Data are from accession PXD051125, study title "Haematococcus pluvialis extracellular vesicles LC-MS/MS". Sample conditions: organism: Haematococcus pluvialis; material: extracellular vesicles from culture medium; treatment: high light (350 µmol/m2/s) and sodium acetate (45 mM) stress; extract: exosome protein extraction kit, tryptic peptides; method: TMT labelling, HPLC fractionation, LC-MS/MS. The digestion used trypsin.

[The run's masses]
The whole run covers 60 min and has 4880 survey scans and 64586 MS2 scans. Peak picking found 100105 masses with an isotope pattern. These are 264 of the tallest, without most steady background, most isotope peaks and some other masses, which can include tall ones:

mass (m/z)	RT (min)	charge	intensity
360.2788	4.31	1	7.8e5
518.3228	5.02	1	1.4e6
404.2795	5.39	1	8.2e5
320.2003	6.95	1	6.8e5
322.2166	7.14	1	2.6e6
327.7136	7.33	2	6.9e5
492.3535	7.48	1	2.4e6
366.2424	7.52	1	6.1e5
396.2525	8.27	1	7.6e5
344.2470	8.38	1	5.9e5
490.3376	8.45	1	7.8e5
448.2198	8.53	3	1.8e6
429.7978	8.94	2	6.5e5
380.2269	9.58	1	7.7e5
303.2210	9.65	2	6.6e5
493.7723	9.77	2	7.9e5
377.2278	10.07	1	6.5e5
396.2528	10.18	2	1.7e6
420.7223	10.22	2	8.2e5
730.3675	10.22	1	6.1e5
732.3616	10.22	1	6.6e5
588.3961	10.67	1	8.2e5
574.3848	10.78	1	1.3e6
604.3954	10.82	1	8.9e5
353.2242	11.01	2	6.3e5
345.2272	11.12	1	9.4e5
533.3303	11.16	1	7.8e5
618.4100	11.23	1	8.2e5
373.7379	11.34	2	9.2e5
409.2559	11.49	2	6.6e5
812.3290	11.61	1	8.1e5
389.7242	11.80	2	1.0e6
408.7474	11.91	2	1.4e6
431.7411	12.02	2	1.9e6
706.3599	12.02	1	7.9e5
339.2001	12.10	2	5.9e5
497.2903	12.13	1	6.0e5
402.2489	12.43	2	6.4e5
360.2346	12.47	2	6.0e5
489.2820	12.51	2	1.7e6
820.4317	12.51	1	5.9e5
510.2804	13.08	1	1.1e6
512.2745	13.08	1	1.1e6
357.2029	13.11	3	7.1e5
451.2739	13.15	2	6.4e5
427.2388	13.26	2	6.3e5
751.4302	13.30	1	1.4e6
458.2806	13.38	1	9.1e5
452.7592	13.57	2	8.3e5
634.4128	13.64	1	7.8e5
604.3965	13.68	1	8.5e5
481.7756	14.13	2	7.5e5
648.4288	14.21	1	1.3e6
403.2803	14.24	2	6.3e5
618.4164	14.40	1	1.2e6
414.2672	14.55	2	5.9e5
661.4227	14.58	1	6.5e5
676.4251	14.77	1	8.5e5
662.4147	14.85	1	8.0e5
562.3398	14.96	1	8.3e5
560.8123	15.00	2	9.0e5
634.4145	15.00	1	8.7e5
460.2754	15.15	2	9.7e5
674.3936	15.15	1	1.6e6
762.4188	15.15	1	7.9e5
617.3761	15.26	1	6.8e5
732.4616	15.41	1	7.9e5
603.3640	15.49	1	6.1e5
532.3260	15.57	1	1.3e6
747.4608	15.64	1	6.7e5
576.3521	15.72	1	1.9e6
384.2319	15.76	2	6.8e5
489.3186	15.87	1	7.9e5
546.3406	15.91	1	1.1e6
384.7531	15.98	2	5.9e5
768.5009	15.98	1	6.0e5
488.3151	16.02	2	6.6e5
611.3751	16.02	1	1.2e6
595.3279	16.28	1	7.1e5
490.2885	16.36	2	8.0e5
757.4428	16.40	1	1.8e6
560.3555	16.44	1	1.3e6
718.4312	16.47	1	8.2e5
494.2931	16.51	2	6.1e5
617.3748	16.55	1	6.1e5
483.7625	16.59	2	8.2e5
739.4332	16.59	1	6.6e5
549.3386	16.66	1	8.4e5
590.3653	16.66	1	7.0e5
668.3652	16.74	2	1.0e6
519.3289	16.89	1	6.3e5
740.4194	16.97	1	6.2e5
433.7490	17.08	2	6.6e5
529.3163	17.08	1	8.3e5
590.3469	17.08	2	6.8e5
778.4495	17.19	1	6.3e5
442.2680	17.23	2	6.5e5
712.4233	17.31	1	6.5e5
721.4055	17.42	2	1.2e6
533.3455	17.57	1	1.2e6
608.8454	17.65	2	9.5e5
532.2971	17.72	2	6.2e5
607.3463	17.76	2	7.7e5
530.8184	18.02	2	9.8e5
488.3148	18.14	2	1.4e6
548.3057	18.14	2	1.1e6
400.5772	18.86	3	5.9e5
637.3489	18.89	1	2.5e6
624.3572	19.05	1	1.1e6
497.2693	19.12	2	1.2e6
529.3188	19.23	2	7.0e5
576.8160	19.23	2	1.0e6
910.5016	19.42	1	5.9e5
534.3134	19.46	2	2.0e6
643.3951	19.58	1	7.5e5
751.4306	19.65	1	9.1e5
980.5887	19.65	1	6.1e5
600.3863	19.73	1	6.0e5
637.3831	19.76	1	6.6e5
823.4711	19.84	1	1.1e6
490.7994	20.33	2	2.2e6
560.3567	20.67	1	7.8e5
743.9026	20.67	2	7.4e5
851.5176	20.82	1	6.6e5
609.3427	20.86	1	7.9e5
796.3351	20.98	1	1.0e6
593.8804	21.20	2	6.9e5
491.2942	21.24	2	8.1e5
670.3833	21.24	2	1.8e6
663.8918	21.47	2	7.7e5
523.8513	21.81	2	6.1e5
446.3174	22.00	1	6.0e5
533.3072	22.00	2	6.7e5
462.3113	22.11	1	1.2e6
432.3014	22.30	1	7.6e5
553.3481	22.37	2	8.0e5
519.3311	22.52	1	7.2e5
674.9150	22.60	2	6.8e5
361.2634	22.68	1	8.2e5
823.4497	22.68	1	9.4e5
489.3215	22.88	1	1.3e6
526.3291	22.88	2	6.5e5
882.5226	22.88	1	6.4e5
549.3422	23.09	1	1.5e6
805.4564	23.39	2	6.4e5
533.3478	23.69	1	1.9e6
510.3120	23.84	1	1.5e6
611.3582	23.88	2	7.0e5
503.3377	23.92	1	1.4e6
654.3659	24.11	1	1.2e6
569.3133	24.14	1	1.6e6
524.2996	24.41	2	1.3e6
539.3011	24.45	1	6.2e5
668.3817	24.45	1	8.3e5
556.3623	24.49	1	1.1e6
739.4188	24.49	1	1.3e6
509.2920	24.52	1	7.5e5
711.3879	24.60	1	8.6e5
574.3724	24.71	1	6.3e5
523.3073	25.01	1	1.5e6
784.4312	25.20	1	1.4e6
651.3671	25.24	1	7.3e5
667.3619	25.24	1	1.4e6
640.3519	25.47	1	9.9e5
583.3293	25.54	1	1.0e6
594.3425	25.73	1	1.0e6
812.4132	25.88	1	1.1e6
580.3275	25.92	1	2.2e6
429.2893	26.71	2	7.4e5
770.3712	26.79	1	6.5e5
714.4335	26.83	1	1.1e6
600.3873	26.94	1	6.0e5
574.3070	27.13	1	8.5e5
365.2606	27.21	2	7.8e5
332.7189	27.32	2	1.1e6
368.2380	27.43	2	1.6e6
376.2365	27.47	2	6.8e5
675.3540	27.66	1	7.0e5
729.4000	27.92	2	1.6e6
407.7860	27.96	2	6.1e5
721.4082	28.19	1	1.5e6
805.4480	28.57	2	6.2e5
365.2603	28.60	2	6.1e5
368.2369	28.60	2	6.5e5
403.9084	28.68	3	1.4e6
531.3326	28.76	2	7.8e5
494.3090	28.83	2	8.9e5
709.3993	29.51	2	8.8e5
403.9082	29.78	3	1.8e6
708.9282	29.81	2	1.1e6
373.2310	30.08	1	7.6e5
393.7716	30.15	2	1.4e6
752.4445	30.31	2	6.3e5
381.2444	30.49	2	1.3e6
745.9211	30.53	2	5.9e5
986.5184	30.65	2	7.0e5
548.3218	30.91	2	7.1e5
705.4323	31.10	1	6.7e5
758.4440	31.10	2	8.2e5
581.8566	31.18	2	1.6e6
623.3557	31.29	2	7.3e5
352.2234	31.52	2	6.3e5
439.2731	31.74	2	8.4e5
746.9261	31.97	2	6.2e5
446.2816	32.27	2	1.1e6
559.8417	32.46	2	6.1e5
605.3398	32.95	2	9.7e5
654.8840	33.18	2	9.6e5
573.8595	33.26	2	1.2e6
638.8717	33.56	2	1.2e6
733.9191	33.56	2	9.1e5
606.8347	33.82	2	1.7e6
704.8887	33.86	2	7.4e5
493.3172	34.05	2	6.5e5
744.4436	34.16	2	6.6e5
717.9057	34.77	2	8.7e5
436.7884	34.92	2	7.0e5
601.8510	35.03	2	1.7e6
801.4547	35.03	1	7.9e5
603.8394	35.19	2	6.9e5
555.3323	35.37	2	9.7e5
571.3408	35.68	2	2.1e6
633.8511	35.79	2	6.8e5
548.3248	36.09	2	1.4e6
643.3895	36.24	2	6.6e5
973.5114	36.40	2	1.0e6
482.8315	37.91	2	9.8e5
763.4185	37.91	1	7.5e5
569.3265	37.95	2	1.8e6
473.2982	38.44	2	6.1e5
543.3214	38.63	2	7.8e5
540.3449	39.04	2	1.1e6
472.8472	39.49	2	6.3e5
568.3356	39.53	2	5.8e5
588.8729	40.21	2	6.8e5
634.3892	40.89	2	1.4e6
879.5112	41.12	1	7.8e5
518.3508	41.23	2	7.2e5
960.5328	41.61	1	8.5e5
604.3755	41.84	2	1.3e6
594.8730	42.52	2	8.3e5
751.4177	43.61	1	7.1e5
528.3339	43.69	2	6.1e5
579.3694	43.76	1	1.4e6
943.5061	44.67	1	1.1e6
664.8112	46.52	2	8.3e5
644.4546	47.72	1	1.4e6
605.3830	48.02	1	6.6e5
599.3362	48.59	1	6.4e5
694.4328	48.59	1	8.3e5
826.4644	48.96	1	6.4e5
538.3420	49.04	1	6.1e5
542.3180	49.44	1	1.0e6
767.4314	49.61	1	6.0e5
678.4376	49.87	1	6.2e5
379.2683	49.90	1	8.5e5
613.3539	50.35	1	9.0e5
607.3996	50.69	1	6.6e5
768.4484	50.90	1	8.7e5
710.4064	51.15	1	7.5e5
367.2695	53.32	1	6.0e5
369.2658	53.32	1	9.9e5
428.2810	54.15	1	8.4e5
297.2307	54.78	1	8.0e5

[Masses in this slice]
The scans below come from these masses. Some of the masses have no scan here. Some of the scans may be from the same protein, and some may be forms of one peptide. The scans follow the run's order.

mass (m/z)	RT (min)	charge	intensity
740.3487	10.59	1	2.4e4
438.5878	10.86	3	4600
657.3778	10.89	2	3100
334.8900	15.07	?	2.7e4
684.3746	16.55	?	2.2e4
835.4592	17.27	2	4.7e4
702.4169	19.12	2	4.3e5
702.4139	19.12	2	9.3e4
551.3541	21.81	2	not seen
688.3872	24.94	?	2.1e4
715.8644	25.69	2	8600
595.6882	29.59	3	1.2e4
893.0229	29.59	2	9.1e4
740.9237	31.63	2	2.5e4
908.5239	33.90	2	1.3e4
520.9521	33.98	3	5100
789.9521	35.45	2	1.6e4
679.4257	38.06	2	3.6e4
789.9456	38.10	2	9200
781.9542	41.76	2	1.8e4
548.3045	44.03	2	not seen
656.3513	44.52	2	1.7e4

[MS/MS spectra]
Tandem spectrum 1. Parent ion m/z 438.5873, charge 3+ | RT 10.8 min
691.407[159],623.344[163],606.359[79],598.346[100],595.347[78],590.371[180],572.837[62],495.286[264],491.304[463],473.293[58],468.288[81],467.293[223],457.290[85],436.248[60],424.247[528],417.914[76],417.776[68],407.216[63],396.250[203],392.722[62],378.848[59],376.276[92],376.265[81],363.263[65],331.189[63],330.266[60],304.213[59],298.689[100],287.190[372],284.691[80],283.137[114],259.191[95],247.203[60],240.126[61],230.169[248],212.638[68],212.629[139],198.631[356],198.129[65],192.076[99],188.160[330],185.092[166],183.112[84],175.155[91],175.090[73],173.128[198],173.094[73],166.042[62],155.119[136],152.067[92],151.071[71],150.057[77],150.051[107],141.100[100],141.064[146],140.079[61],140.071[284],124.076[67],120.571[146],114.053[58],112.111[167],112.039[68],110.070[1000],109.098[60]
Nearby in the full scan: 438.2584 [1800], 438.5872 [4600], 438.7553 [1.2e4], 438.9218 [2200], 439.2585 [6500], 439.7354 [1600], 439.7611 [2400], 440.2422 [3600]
Peptide call: [TMT6plex]-GHAQTVDK[TMT6plex], 99%
From: Magnesium-protoporphyrin IX methyltransferase C-terminal domain-containing protein (HaLaN_06051, A0A699Z5I6, Haematococcus lacustris)
Fragment assignments: 110.070: immonium H, 212.629: b2²⁺, 230.169: cleaved tag, 287.190: b1, 376.276: y1, 396.250: a2, 424.247: b2, 467.293: a3, 473.293: y2-H2O, 491.304: y2, 495.286: b3, 590.371: y3, 595.347: a4, 623.344: b4, 691.407: y4

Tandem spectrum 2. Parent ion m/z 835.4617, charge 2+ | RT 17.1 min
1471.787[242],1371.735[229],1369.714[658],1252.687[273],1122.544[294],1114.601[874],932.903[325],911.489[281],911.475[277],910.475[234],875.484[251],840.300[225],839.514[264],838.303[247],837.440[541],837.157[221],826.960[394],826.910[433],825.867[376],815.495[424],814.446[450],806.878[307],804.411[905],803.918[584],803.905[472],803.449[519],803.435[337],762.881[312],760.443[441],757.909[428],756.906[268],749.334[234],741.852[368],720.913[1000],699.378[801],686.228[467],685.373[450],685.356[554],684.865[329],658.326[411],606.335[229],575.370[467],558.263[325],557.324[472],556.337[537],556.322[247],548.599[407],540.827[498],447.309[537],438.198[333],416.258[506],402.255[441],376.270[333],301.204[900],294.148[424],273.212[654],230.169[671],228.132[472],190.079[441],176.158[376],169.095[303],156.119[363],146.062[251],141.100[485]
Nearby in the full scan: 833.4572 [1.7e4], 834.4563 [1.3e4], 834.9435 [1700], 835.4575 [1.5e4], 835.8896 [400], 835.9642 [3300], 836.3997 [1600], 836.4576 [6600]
Peptide call: [TMT6plex]-APGTPAADQGQAK[TMT6plex], 99%
From: Uncharacterized protein (HaLaN_14556, A0A699ZG17, Haematococcus lacustris)
Fragment assignments: 230.169: cleaved tag, 273.212: a1, 301.204: b1, 376.270: y1, 447.309: y2, 556.322: b4, 575.370: y3, 685.373: y12²⁺, 760.443: y5, 826.960: p-NH3²⁺, 875.484: y6, 910.475: b8, 1114.601: y9, 1369.714: y12

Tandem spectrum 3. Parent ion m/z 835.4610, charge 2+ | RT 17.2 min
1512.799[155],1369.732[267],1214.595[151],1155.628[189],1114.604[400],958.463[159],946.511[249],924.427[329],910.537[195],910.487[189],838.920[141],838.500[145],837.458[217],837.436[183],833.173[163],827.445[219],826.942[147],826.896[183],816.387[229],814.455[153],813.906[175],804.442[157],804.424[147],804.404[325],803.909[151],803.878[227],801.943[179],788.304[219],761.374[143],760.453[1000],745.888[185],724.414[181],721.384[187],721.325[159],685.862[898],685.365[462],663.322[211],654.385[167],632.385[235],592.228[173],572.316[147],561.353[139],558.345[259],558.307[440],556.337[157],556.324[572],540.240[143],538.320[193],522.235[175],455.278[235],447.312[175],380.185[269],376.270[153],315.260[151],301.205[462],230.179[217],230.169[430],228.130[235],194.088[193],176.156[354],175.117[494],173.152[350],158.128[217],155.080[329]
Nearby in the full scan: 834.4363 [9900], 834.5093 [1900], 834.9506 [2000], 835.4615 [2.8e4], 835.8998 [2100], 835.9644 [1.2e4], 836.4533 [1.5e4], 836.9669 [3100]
The same precursor as scan 2 and at about the same time. The peaks in common include scan 2's b4, b8, y1, y2, y5, y9, y12 and y12²⁺.
Peptide call: [TMT6plex]-APGTPAADQGQAK[TMT6plex], 99%
From: Uncharacterized protein (HaLaN_14556, A0A699ZG17, Haematococcus lacustris)
Fragment assignments: 230.169: cleaved tag, 301.205: b1, 376.270: y1, 447.312: y2, 455.278: b3, 538.320: b4-H2O, 540.240: int(PAADQG), 556.324: b4, 558.345: y3-NH3, 632.385: y4, 685.365: y12²⁺, 724.414: b6, 760.453: y5, 826.942: p-NH3²⁺, 827.445: p-NH3²⁺+i, 910.487: b8, 946.511: y7, 1114.604: y9, 1369.732: y12

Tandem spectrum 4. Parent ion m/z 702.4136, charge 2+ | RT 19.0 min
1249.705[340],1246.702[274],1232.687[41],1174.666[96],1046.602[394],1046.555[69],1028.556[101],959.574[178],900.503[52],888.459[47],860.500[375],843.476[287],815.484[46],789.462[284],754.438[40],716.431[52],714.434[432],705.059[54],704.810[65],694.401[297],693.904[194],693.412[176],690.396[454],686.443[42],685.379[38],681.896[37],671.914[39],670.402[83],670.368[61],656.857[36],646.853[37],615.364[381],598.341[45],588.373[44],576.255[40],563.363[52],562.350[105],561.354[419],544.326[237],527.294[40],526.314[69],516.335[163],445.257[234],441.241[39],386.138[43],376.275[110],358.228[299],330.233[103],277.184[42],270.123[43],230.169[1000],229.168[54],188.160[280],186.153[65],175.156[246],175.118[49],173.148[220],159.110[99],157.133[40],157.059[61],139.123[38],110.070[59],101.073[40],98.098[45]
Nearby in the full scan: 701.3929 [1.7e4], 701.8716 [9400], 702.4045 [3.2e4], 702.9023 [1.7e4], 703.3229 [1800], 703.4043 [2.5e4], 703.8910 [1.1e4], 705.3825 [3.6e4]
Peptide call: [TMT6plex]-QSVAVEGQK[TMT6plex], 99%
From: CCP430 protein (HaLaN_22784, A0A699ZPY4, Haematococcus lacustris)
Fragment assignments: 230.169: cleaved tag, 330.233: a1, 358.228: b1, 376.275: y1, 445.257: b2, 516.335: a3, 526.314: b3-H2O, 544.326: b3, 561.354: y3, 598.341: b4-NH3, 615.364: b4, 690.396: y4, 693.412: p-H2O²⁺, 693.904: p-NH3²⁺, 694.401: p-NH3²⁺+i, 714.434: b5, 789.462: y5, 815.484: a6, 843.476: b6, 860.500: y6, 900.503: b7, 959.574: y7, 1028.556: b8, 1046.602: y8

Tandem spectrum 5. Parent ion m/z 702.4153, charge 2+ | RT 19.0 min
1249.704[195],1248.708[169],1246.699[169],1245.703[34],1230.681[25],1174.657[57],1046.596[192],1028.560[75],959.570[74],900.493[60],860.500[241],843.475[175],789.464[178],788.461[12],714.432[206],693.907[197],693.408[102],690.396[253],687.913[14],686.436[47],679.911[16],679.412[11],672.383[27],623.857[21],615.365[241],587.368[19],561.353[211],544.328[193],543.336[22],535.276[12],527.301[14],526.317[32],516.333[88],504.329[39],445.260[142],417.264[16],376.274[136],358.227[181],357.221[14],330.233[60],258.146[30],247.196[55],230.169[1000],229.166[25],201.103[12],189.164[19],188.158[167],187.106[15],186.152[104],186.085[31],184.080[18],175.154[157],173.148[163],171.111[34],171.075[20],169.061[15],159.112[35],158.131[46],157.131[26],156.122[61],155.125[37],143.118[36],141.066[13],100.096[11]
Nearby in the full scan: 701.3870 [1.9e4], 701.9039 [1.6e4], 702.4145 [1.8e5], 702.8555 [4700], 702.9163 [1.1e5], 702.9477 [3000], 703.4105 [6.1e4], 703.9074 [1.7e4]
The same precursor as scan 4 and at about the same time. The peaks in common include that scan's b8, y1, y3, y4, y5, y6, y7 and y8.
Peptide call: [TMT6plex]-QSVAVEGQK[TMT6plex], 99%
From: CCP430 protein (HaLaN_22784, A0A699ZPY4, Haematococcus lacustris)
Fragment assignments: 143.118: int(VA-CO), 159.112: int(SV-CO), 171.111: int(VA), 186.085: int(GQ), 187.106: int(SV), 230.169: cleaved tag, 258.146: int(SVA), 330.233: a1, 358.227: b1, 376.274: y1, 417.264: a2, 445.260: b2, 504.329: y2, 516.333: a3, 526.317: b3-H2O, 527.301: b3-NH3, 544.328: b3, 561.353: y3, 587.368: a4, 615.365: b4, 672.383: y4-H2O, 686.436: a5, 690.396: y4, 693.408: p-H2O²⁺, 693.907: p-NH3²⁺, 714.432: b5, 789.464: y5, 843.475: b6, 860.500: y6, 900.493: b7, 959.570: y7, 1028.560: b8, 1046.596: y8

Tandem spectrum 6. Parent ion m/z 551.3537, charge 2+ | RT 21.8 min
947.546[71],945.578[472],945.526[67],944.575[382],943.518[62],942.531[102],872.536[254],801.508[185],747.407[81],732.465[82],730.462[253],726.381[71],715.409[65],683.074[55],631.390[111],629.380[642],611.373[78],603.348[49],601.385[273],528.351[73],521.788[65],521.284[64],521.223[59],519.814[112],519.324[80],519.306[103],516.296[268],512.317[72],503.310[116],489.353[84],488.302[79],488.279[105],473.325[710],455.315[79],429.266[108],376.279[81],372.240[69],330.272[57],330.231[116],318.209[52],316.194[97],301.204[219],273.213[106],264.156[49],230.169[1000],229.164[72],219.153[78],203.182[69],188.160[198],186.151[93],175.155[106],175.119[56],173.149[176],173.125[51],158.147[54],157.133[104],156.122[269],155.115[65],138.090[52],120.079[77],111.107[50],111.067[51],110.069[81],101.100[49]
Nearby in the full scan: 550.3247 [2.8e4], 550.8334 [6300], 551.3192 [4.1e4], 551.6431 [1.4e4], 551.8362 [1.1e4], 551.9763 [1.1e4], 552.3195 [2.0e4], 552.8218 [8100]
Peptide call: [TMT6plex]-AAGSIPK[TMT6plex], 95%
From: Peptidase_M41 domain-containing protein (HaLaN_15395, A0A699ZGK8, Haematococcus lacustris)
Fragment assignments: 230.169: cleaved tag, 273.213: a1, 301.204: b1, 372.240: b2, 376.279: y1, 429.266: b3, 455.315: y2-H2O, 473.325: y2, 488.302: a4, 516.296: b4, 601.385: a5, 611.373: b5-H2O, 629.380: b5, 730.462: y5, 801.508: y6

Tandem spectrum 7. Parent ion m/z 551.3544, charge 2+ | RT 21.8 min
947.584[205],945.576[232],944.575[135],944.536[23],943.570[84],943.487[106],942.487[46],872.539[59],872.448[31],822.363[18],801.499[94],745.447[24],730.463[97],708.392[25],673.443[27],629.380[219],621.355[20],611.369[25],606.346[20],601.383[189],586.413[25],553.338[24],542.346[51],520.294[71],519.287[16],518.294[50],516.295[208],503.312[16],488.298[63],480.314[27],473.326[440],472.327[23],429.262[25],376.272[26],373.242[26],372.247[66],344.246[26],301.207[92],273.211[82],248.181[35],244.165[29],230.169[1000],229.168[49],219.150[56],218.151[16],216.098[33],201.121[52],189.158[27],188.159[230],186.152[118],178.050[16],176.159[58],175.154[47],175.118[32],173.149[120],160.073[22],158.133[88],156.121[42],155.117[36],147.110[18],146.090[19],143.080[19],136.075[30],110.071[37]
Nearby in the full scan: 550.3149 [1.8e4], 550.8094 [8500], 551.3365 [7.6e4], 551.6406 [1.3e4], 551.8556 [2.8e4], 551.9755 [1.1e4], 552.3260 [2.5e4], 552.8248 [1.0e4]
The same precursor as scan 6 and at about the same time. Shared peaks include scan 6's b2, b3, b4, b5, y1, y2, y5 and y6.
Peptide call: [TMT6plex]-AAGSIPK[TMT6plex], 99%
From: Peptidase_M41 domain-containing protein (HaLaN_15395, A0A699ZGK8, Haematococcus lacustris)
Fragment assignments: 216.098: int(AGS), 230.169: cleaved tag, 273.211: a1, 301.207: b1, 344.246: a2, 372.247: b2, 376.272: y1, 429.262: b3, 473.326: y2, 488.298: a4, 516.295: b4, 542.346: p-H2O²⁺, 586.413: y3, 601.383: a5, 611.369: b5-H2O, 629.380: b5, 673.443: y4, 730.463: y5, 801.499: y6

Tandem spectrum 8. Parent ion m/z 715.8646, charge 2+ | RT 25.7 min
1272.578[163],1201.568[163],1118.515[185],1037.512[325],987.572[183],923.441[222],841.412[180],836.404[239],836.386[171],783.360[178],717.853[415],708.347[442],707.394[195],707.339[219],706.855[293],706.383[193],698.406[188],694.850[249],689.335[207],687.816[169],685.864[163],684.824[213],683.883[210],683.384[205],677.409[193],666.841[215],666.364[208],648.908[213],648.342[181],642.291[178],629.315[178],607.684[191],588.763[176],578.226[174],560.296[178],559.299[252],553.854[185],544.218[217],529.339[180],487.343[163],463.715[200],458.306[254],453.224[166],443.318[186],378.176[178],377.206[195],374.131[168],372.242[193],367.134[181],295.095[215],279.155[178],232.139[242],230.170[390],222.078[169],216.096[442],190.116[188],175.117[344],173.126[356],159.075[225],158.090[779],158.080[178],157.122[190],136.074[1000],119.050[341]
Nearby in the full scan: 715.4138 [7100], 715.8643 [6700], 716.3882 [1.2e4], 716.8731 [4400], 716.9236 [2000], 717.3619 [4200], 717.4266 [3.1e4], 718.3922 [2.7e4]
Peptide call: [TMT6plex]-GNGTGGYSIYGR, 90%
From: Peptidyl-prolyl cis-trans isomerase (HaLaN_14512, A0A699ZG63, Haematococcus lacustris)
Fragment assignments: 136.074: immonium Y, 158.090: y1-NH3, 175.117: y1, 216.096: int(GTG), 230.170: cleaved tag, 232.139: y2, 378.176: y3-NH3, 559.299: b4, 706.855: p-H2O²⁺, 707.339: p-NH3²⁺, 836.404: b7, 923.441: b8

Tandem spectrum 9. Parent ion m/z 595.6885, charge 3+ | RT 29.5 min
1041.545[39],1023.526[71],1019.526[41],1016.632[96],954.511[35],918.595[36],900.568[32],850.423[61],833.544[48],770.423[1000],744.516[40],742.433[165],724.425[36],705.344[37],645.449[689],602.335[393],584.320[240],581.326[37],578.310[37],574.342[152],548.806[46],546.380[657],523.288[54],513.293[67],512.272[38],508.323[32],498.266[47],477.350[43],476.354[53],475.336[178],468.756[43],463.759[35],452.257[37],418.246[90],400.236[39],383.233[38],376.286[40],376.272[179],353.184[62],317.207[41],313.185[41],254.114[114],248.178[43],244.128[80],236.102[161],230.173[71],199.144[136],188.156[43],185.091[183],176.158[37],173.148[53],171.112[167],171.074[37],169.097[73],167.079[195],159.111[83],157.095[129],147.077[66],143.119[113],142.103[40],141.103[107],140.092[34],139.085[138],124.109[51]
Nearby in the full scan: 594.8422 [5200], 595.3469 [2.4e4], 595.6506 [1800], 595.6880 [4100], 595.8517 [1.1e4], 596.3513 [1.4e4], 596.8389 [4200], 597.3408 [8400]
Peptide call: [TMT6plex]-STPSPAPSSVVAVK[TMT6plex], 99%
From: a variant or close relative of Mitochondrial carrier protein (HaLaN_15380, A0A699ZI74, Haematococcus lacustris)
Fragment assignments: 141.103: int(PA-CO), 143.119: int(VA-CO), 169.097: int(PA), 171.112: int(VA), 185.091: int(PS), 199.144: int(VV), 317.207: b1, 353.184: int(PSPA), 376.272: y1, 400.236: b2-H2O, 418.246: b2, 475.336: y2, 508.323: y8²⁺, 546.380: y3, 574.342: a4, 584.320: b4-H2O, 602.335: b4, 645.449: y4, 742.433: a6, 744.516: y5, 770.423: b6, 900.568: y7-H2O, 918.595: y7, 954.511: b8, 1023.526: b9-H2O, 1041.545: b9

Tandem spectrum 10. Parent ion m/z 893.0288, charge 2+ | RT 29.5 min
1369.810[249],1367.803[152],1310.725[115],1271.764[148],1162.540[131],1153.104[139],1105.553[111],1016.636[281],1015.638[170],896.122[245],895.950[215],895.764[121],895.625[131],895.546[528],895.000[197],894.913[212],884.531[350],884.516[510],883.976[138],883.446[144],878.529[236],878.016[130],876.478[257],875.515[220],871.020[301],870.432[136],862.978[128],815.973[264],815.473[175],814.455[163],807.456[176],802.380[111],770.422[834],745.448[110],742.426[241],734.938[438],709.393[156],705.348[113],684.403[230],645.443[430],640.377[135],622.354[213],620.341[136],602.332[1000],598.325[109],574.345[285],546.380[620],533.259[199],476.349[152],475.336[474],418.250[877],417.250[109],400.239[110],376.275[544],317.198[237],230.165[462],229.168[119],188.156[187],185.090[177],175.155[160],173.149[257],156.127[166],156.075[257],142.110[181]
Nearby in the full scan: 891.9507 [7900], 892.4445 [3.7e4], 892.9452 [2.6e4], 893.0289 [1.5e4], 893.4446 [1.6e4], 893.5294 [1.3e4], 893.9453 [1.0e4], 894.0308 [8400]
The same neutral mass as scan 9, in a different charge state and at about the same time. Shared peaks include that scan's b1, b2, b4, b6, y1, y2, y3 and y4.
Peptide call: [TMT6plex]-STPSPAPSSVVAVK[TMT6plex], 99%
From: a variant or close relative of Mitochondrial carrier protein (HaLaN_15380, A0A699ZI74, Haematococcus lacustris)
Fragment assignments: 185.090: int(PS), 317.198: b1, 376.275: y1, 400.239: b2-H2O, 418.250: b2, 475.336: y2, 546.380: y3, 602.332: b4, 645.443: y4, 684.403: y12²⁺, 734.938: y13²⁺, 742.426: a6, 770.422: b6, 884.516: p-NH3²⁺, 1015.638: y8, 1310.725: b12, 1367.803: y12

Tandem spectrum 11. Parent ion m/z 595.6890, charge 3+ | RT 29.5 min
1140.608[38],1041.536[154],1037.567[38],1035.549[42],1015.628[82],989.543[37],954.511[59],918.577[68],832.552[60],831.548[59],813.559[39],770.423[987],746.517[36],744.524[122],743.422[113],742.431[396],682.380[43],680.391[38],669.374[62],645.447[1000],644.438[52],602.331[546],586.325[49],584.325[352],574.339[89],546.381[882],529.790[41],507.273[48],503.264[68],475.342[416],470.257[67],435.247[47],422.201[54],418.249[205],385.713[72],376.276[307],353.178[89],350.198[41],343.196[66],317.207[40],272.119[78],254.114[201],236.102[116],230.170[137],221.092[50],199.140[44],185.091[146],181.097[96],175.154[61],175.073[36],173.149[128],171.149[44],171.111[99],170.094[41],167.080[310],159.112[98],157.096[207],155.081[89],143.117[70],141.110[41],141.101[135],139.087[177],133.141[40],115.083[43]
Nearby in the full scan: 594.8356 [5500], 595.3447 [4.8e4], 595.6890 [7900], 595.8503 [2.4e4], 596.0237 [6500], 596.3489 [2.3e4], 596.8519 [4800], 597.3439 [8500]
The same precursor as scan 9 and at about the same time. Shared peaks include scan 9's b8, b9, y1, y2, y3, y4, y5 and y7.
Peptide call: [TMT6plex]-STPSPAPSSVVAVK[TMT6plex], 99%
From: a variant or close relative of Mitochondrial carrier protein (HaLaN_15380, A0A699ZI74, Haematococcus lacustris)
Fragment assignments: 143.117: int(VA-CO), 157.096: int(PS-CO), 167.080: int(PS-H2O), 171.111: int(VA), 185.091: int(PS), 230.170: cleaved tag, 317.207: b1, 353.178: int(PSPA), 376.276: y1, 418.249: b2, 470.257: int(PSSVV), 475.342: y2, 546.381: y3, 574.339: a4, 584.325: b4-H2O, 602.331: b4, 645.447: y4, 742.431: a6, 744.524: y5, 770.423: b6, 831.548: y6, 832.552: y6+i, 918.577: y7, 954.511: b8, 1015.628: y8, 1041.536: b9, 1140.608: b10

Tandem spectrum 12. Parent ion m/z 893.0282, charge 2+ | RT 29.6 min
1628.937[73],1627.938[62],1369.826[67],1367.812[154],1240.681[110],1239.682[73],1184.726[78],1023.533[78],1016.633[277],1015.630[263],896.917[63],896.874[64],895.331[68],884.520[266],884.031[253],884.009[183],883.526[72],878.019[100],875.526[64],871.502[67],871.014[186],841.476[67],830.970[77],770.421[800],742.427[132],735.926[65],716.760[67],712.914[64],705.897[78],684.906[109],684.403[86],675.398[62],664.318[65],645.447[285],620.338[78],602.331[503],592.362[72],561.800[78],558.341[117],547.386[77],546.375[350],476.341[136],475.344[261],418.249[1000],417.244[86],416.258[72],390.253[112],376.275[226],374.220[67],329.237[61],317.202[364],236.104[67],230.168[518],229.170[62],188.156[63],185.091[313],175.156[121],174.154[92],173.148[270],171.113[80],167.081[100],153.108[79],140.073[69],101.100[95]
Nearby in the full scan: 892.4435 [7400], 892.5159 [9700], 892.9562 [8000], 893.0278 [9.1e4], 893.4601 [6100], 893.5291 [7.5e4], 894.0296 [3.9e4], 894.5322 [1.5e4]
Same precursor as scan 10 and at about the same time. The peaks in common include scan 10's b6, y1, y2, y3, y4, y8, y12 and y12²⁺.
Peptide call: [TMT6plex]-STPSPAPSSVVAVK[TMT6plex], 99%
From: a variant or close relative of Mitochondrial carrier protein (HaLaN_15380, A0A699ZI74, Haematococcus lacustris)
Fragment assignments: 167.081: int(PS-H2O), 171.113: int(VA), 185.091: int(PS), 230.168: cleaved tag, 317.202: b1, 376.275: y1, 390.253: a2, 418.249: b2, 475.344: y2, 546.375: y3, 592.362: y10²⁺, 602.331: b4, 645.447: y4, 675.398: y12-H2O²⁺, 684.403: y12²⁺, 684.906: y12²⁺+i, 742.427: a6, 770.421: b6, 884.031: p-H2O²⁺, 884.520: p-NH3²⁺, 1015.630: y8, 1016.633: y8+i, 1023.533: b9-H2O, 1239.682: b11, 1240.681: b11+i, 1367.812: y12

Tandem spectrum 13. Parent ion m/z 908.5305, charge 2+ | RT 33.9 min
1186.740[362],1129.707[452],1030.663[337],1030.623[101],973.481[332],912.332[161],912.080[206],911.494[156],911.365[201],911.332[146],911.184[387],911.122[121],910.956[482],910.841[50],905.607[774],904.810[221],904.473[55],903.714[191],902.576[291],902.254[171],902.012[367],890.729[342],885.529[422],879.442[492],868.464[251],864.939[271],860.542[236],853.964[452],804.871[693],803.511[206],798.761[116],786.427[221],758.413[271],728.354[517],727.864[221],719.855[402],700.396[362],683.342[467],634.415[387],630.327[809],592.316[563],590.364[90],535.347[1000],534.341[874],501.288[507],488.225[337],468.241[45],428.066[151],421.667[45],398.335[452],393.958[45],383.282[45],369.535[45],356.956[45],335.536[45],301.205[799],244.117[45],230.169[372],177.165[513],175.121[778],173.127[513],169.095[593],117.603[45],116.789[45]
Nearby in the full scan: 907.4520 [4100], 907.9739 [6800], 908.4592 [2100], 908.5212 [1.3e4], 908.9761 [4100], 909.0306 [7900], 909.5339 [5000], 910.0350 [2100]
Peptide call: [TMT6plex]-AAEEGVQVAVVSAK[TMT6plex], 99%
From: Obg-like ATPase 1 (HaLaN_05668, A0A699YRK9, Haematococcus lacustris)
Fragment assignments: 230.169: cleaved tag, 301.205: b1, 501.288: b3, 534.341: y3, 630.327: b4, 786.427: b6, 803.511: y6, 902.576: y7, 1030.663: y8, 1129.707: y9, 1186.740: y10

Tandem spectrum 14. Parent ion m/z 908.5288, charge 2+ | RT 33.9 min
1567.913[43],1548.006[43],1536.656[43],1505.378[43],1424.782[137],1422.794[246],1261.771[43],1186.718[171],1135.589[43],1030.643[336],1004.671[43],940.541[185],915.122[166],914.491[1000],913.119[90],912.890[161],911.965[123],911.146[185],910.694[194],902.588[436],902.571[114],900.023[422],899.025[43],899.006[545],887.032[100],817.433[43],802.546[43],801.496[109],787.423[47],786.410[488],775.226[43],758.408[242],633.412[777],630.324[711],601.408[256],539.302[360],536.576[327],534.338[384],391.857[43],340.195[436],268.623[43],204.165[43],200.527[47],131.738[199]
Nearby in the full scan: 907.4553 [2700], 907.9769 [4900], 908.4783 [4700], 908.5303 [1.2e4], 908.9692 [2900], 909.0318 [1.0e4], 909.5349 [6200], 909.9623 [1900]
The same precursor as scan 13 and at about the same time. Recurring here: that scan's b4, b6, y3, y7, y8 and y10.
Peptide call: [TMT6plex]-AAEEGVQVAVVSAK[TMT6plex], 90%
From: Obg-like ATPase 1 (HaLaN_05668, A0A699YRK9, Haematococcus lacustris)
Fragment assignments: 534.338: y3, 630.324: b4, 633.412: y4, 786.410: b6, 900.023: p-NH3²⁺, 902.588: y7, 914.491: b7, 1030.643: y8, 1186.718: y10, 1422.794: b13-H2O

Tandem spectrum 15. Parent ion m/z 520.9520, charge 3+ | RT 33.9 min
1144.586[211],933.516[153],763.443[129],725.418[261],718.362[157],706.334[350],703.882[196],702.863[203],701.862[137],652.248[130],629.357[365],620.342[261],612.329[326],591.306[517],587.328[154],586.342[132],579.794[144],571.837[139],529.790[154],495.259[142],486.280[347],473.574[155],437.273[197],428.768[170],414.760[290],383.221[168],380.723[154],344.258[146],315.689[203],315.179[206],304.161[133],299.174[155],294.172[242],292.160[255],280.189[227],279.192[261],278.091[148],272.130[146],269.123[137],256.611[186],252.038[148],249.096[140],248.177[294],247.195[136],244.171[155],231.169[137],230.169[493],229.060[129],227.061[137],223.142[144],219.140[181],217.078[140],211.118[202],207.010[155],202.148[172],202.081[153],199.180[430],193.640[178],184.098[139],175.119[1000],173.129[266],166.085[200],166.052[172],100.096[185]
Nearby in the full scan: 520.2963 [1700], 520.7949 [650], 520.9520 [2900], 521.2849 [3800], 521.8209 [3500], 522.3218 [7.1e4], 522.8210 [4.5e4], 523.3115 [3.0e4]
Peptide call: [TMT6plex]-RQDLLDSLSER, 99%
From: Uncharacterized protein (HaLaN_20907, A0A699ZMB5, Haematococcus lacustris)
Fragment assignments: 175.119: y1, 193.640: b1²⁺, 230.169: cleaved tag, 304.161: y2, 315.179: b3²⁺, 591.306: y5, 612.329: b3-NH3, 620.342: b9-H2O²⁺, 629.357: b3, 706.334: y6, 725.418: b4-NH3

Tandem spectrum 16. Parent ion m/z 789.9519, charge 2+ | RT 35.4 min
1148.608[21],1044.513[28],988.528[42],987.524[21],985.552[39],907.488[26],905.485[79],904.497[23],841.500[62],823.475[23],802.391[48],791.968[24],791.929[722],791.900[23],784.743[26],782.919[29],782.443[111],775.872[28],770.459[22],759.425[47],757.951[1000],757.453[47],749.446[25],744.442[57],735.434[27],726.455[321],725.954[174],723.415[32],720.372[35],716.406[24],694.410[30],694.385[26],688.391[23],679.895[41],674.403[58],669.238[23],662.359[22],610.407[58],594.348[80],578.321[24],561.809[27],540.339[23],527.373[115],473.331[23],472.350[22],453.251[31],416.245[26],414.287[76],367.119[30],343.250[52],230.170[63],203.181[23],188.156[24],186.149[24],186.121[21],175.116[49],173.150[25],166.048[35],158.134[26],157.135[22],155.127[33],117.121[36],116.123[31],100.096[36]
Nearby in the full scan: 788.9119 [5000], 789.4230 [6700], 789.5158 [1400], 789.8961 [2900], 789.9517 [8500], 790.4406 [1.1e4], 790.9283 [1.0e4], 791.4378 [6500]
Peptide call: [TMT6plex]-IALM[Oxidation]PVDAM[Oxidation]K[TMT6plex], 90%
From: a variant or close relative of Mitochondrial carrier protein (HaLaN_15380, A0A699ZI74, Haematococcus lacustris)
Fragment assignments: 230.170: cleaved tag, 343.250: b1, 414.287: b2, 453.251: y6²⁺, 527.373: b3, 594.348: y3, 610.407: b4-CH4SO, 674.403: b4, 744.442: y5-CH4SO, 757.951: p-CH4SO²⁺, 905.485: y6, 985.552: b7, 988.528: y7-CH4SO

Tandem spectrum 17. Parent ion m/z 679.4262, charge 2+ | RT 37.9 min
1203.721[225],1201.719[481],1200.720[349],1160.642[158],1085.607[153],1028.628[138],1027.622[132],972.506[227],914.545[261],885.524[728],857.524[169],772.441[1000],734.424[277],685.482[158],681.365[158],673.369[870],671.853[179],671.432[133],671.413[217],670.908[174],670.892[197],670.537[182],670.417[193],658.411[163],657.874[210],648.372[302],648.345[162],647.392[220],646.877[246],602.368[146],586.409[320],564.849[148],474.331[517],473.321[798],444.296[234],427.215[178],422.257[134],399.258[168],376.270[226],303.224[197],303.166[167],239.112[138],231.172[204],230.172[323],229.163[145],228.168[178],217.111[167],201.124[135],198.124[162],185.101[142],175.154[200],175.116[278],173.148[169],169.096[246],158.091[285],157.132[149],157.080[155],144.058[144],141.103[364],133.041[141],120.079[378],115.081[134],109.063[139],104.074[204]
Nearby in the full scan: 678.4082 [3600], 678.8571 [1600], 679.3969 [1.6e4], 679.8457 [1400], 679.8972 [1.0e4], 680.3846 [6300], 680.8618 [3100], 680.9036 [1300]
Peptide call: [TMT6plex]-TLNDVLPK[TMT6plex], 99%
From: Mitochondrial carrier protein (HaLaN_15380, A0A699ZI74, Haematococcus lacustris)
Fragment assignments: 303.224: a1, 376.270: y1, 444.296: b2, 473.321: y2, 586.409: y3, 670.417: p-H2O²⁺, 670.908: p-NH3²⁺, 671.413: p-NH3²⁺+i, 673.369: b4, 685.482: y4, 772.441: b5, 857.524: a6, 885.524: b6, 914.545: y6, 1027.622: y7, 1028.628: y7+i

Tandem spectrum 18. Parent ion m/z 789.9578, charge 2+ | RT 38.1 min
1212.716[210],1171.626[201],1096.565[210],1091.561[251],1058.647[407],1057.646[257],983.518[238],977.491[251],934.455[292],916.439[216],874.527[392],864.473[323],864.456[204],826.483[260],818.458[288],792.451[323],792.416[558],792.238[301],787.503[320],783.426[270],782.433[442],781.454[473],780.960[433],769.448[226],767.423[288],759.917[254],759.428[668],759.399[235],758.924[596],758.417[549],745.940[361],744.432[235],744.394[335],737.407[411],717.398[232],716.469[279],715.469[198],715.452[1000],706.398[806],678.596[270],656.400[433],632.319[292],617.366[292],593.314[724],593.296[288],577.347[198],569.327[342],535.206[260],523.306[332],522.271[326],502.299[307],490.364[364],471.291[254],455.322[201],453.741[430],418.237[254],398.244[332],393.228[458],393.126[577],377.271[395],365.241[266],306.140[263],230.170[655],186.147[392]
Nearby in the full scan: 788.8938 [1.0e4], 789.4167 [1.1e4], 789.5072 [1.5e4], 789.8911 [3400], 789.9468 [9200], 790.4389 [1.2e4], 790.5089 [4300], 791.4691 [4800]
Peptide call: [TMT6plex]-YEALSAPEIK[TMT6plex], 98%
From: histidinol dehydrogenase (HaLaN_04319, A0A699YQN4, Haematococcus lacustris)
Fragment assignments: 230.170: cleaved tag, 365.241: a1, 393.228: b1, 522.271: b2, 593.314: b3, 706.398: b4, 715.452: y4, 780.960: p-H2O²⁺, 781.454: p-NH3²⁺, 864.473: b6, 1057.646: y8

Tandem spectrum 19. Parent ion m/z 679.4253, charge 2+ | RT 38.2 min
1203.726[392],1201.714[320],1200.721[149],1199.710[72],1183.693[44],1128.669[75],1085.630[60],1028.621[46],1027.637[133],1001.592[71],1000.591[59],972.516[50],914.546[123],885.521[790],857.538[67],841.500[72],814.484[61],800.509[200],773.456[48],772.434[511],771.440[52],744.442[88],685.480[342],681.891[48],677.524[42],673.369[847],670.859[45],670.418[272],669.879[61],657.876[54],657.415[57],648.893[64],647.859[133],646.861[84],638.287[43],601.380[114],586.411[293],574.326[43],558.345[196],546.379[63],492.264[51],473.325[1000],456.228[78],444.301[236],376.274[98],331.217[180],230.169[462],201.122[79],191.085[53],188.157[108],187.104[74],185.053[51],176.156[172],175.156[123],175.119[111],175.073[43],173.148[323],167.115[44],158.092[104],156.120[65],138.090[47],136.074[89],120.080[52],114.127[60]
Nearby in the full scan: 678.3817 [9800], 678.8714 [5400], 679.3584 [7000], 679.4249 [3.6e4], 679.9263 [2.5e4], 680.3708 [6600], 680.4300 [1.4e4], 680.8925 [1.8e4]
Same precursor as scan 17 and at about the same time. Shared peaks include scan 17's b5, b6, y1, y2, y3, y4, y6 and y7.
Peptide call: [TMT6plex]-TLNDVLPK[TMT6plex], 99%
From: Mitochondrial carrier protein (HaLaN_15380, A0A699ZI74, Haematococcus lacustris)
Fragment assignments: 230.169: cleaved tag, 331.217: b1, 376.274: y1, 444.301: b2, 473.325: y2, 558.345: b3, 586.411: y3, 670.418: p-H2O²⁺, 673.369: b4, 685.480: y4, 744.442: a5, 772.434: b5, 800.509: y5, 885.521: b6, 914.546: y6, 1027.637: y7

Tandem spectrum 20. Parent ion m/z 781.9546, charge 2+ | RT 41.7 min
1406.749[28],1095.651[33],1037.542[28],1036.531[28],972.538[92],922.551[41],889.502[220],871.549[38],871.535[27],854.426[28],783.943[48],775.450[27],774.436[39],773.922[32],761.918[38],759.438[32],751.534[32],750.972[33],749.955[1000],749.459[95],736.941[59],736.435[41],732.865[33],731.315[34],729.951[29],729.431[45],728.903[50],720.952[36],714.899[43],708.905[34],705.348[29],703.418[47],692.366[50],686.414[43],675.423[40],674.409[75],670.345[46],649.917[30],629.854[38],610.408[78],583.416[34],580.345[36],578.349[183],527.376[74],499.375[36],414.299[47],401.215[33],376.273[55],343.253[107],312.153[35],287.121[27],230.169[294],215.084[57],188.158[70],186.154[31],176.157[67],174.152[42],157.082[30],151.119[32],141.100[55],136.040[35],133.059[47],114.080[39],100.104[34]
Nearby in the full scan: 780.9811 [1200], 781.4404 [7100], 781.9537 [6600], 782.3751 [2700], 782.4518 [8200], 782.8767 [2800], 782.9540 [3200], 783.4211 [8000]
Against scan 16, the neutral mass is about 15.99 Da lighter. The peaks in common include scan 16's b1, b3 and b4. Moved by the same mass: that scan's y3 to 578.349, y6 to 889.502.
Peptide call: [TMT6plex]-IALM[Oxidation]PVDAMK[TMT6plex], 99%
From: a variant or close relative of Mitochondrial carrier protein (HaLaN_15380, A0A699ZI74, Haematococcus lacustris)
Fragment assignments: 230.169: cleaved tag, 312.153: int(PVD), 343.253: b1, 376.273: y1, 414.299: b2, 499.375: a3, 527.376: b3, 578.349: y3, 610.408: b4-CH4SO, 674.409: b4, 749.955: p-CH4SO²⁺, 774.436: y5-H2O, 889.502: y6, 972.538: y7-CH4SO, 1036.531: y7, 1037.542: y7+i

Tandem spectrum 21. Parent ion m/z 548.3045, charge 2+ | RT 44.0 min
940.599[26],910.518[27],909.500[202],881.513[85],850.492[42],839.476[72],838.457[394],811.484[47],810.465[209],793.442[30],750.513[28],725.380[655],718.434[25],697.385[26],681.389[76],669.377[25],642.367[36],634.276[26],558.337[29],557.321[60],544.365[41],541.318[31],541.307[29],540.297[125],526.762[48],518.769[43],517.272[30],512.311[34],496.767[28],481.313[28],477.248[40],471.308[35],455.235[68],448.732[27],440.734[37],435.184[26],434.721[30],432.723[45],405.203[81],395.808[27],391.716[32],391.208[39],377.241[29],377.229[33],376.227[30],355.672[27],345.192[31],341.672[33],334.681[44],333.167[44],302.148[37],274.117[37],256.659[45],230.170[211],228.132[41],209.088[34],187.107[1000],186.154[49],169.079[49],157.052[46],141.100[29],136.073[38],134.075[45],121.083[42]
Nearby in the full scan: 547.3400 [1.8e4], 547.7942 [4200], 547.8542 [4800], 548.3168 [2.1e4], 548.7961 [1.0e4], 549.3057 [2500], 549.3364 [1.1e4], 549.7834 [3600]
Peptide call: [TMT6plex]-FYQGLAPA, 90%
From: Mitochondrial carrier protein (HaLaN_15380, A0A699ZI74, Haematococcus lacustris)
Fragment assignments: 136.073: immonium Y, 187.107: y2, 230.170: cleaved tag, 377.241: b1, 512.311: a2, 540.297: b2, 697.385: a4, 725.380: b4, 810.465: a5, 838.457: b5, 909.500: b6

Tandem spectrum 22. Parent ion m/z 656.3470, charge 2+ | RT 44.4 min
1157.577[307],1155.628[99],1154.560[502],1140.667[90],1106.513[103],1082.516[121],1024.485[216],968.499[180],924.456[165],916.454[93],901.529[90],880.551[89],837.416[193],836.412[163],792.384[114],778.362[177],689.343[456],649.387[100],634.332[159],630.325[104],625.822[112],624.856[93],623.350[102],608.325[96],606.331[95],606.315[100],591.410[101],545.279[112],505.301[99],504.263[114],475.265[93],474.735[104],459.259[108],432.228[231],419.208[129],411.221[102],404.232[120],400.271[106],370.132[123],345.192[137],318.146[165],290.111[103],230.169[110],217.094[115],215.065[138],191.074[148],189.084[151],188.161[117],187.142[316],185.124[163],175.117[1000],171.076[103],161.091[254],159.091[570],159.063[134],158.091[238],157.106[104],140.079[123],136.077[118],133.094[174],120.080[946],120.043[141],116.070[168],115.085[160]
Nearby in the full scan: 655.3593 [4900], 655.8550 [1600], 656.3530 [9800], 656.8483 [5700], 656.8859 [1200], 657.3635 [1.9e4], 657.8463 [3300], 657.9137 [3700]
Peptide call: [TMT6plex]-DSAWFSTLR, 98%
From: Palmitoyl-protein thioesterase 1 (HaLaN_00078, A0A699Y8J5, Haematococcus lacustris)
Fragment assignments: 120.080: immonium F, 158.091: y1-NH3, 159.091: immonium W, 175.117: y1, 230.169: cleaved tag, 345.192: b1, 404.232: a2, 432.228: b2, 459.259: y4-NH3, 475.265: a3, 623.350: y5, 689.343: b4, 836.412: b5, 1024.485: b7

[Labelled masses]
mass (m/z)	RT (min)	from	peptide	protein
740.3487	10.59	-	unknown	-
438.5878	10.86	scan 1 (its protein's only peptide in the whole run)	[TMT6plex]-GHAQTVDK[TMT6plex]	Magnesium-protoporphyrin IX methyltransferase C-terminal domain-containing protein (A0A699Z5I6) (rests on one peptide)
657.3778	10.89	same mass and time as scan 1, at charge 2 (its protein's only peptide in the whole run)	[TMT6plex]-GHAQTVDK[TMT6plex]	Magnesium-protoporphyrin IX methyltransferase C-terminal domain-containing protein (A0A699Z5I6) (rests on one peptide)
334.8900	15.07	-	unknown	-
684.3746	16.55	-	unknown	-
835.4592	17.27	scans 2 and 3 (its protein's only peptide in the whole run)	[TMT6plex]-APGTPAADQGQAK[TMT6plex]	Uncharacterized protein (A0A699ZG17) (rests on one peptide)
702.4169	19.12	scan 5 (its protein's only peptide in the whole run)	[TMT6plex]-QSVAVEGQK[TMT6plex]	CCP430 protein (A0A699ZPY4) (rests on one peptide)
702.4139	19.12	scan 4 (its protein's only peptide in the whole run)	[TMT6plex]-QSVAVEGQK[TMT6plex]	CCP430 protein (A0A699ZPY4) (rests on one peptide)
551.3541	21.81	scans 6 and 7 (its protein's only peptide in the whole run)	[TMT6plex]-AAGSIPK[TMT6plex]	Peptidase_M41 domain-containing protein (A0A699ZGK8) (rests on one peptide)
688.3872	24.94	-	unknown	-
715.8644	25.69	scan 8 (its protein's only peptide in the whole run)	[TMT6plex]-GNGTGGYSIYGR	Peptidyl-prolyl cis-trans isomerase (A0A699ZG63) (rests on one peptide)
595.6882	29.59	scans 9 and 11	[TMT6plex]-STPSPAPSSVVAVK[TMT6plex]	a variant or close relative of Mitochondrial carrier protein (A0A699ZI74)
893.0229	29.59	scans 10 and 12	[TMT6plex]-STPSPAPSSVVAVK[TMT6plex]	a variant or close relative of Mitochondrial carrier protein (A0A699ZI74)
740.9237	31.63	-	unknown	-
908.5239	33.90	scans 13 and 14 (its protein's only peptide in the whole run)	[TMT6plex]-AAEEGVQVAVVSAK[TMT6plex]	Obg-like ATPase 1 (A0A699YRK9) (rests on one peptide)
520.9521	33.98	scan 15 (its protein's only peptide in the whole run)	[TMT6plex]-RQDLLDSLSER	Uncharacterized protein (A0A699ZMB5) (rests on one peptide)
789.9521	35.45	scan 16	[TMT6plex]-IALM[Oxidation]PVDAM[Oxidation]K[TMT6plex]	a variant or close relative of Mitochondrial carrier protein (A0A699ZI74)
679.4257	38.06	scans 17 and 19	[TMT6plex]-TLNDVLPK[TMT6plex]	Mitochondrial carrier protein (A0A699ZI74)
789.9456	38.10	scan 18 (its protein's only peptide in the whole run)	[TMT6plex]-YEALSAPEIK[TMT6plex]	histidinol dehydrogenase (A0A699YQN4) (rests on one peptide)
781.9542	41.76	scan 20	[TMT6plex]-IALM[Oxidation]PVDAMK[TMT6plex]	a variant or close relative of Mitochondrial carrier protein (A0A699ZI74)
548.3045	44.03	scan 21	[TMT6plex]-FYQGLAPA	Mitochondrial carrier protein (A0A699ZI74)
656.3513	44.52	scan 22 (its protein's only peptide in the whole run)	[TMT6plex]-DSAWFSTLR	Palmitoyl-protein thioesterase 1 (A0A699Y8J5) (rests on one peptide)

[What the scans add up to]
- Scans 9, 10, 11, 12, 16, 17, 19, 20 and 21: 4 peptides of Mitochondrial carrier protein (HaLaN_15380, A0A699ZI74, Haematococcus lacustris) or of its close relatives.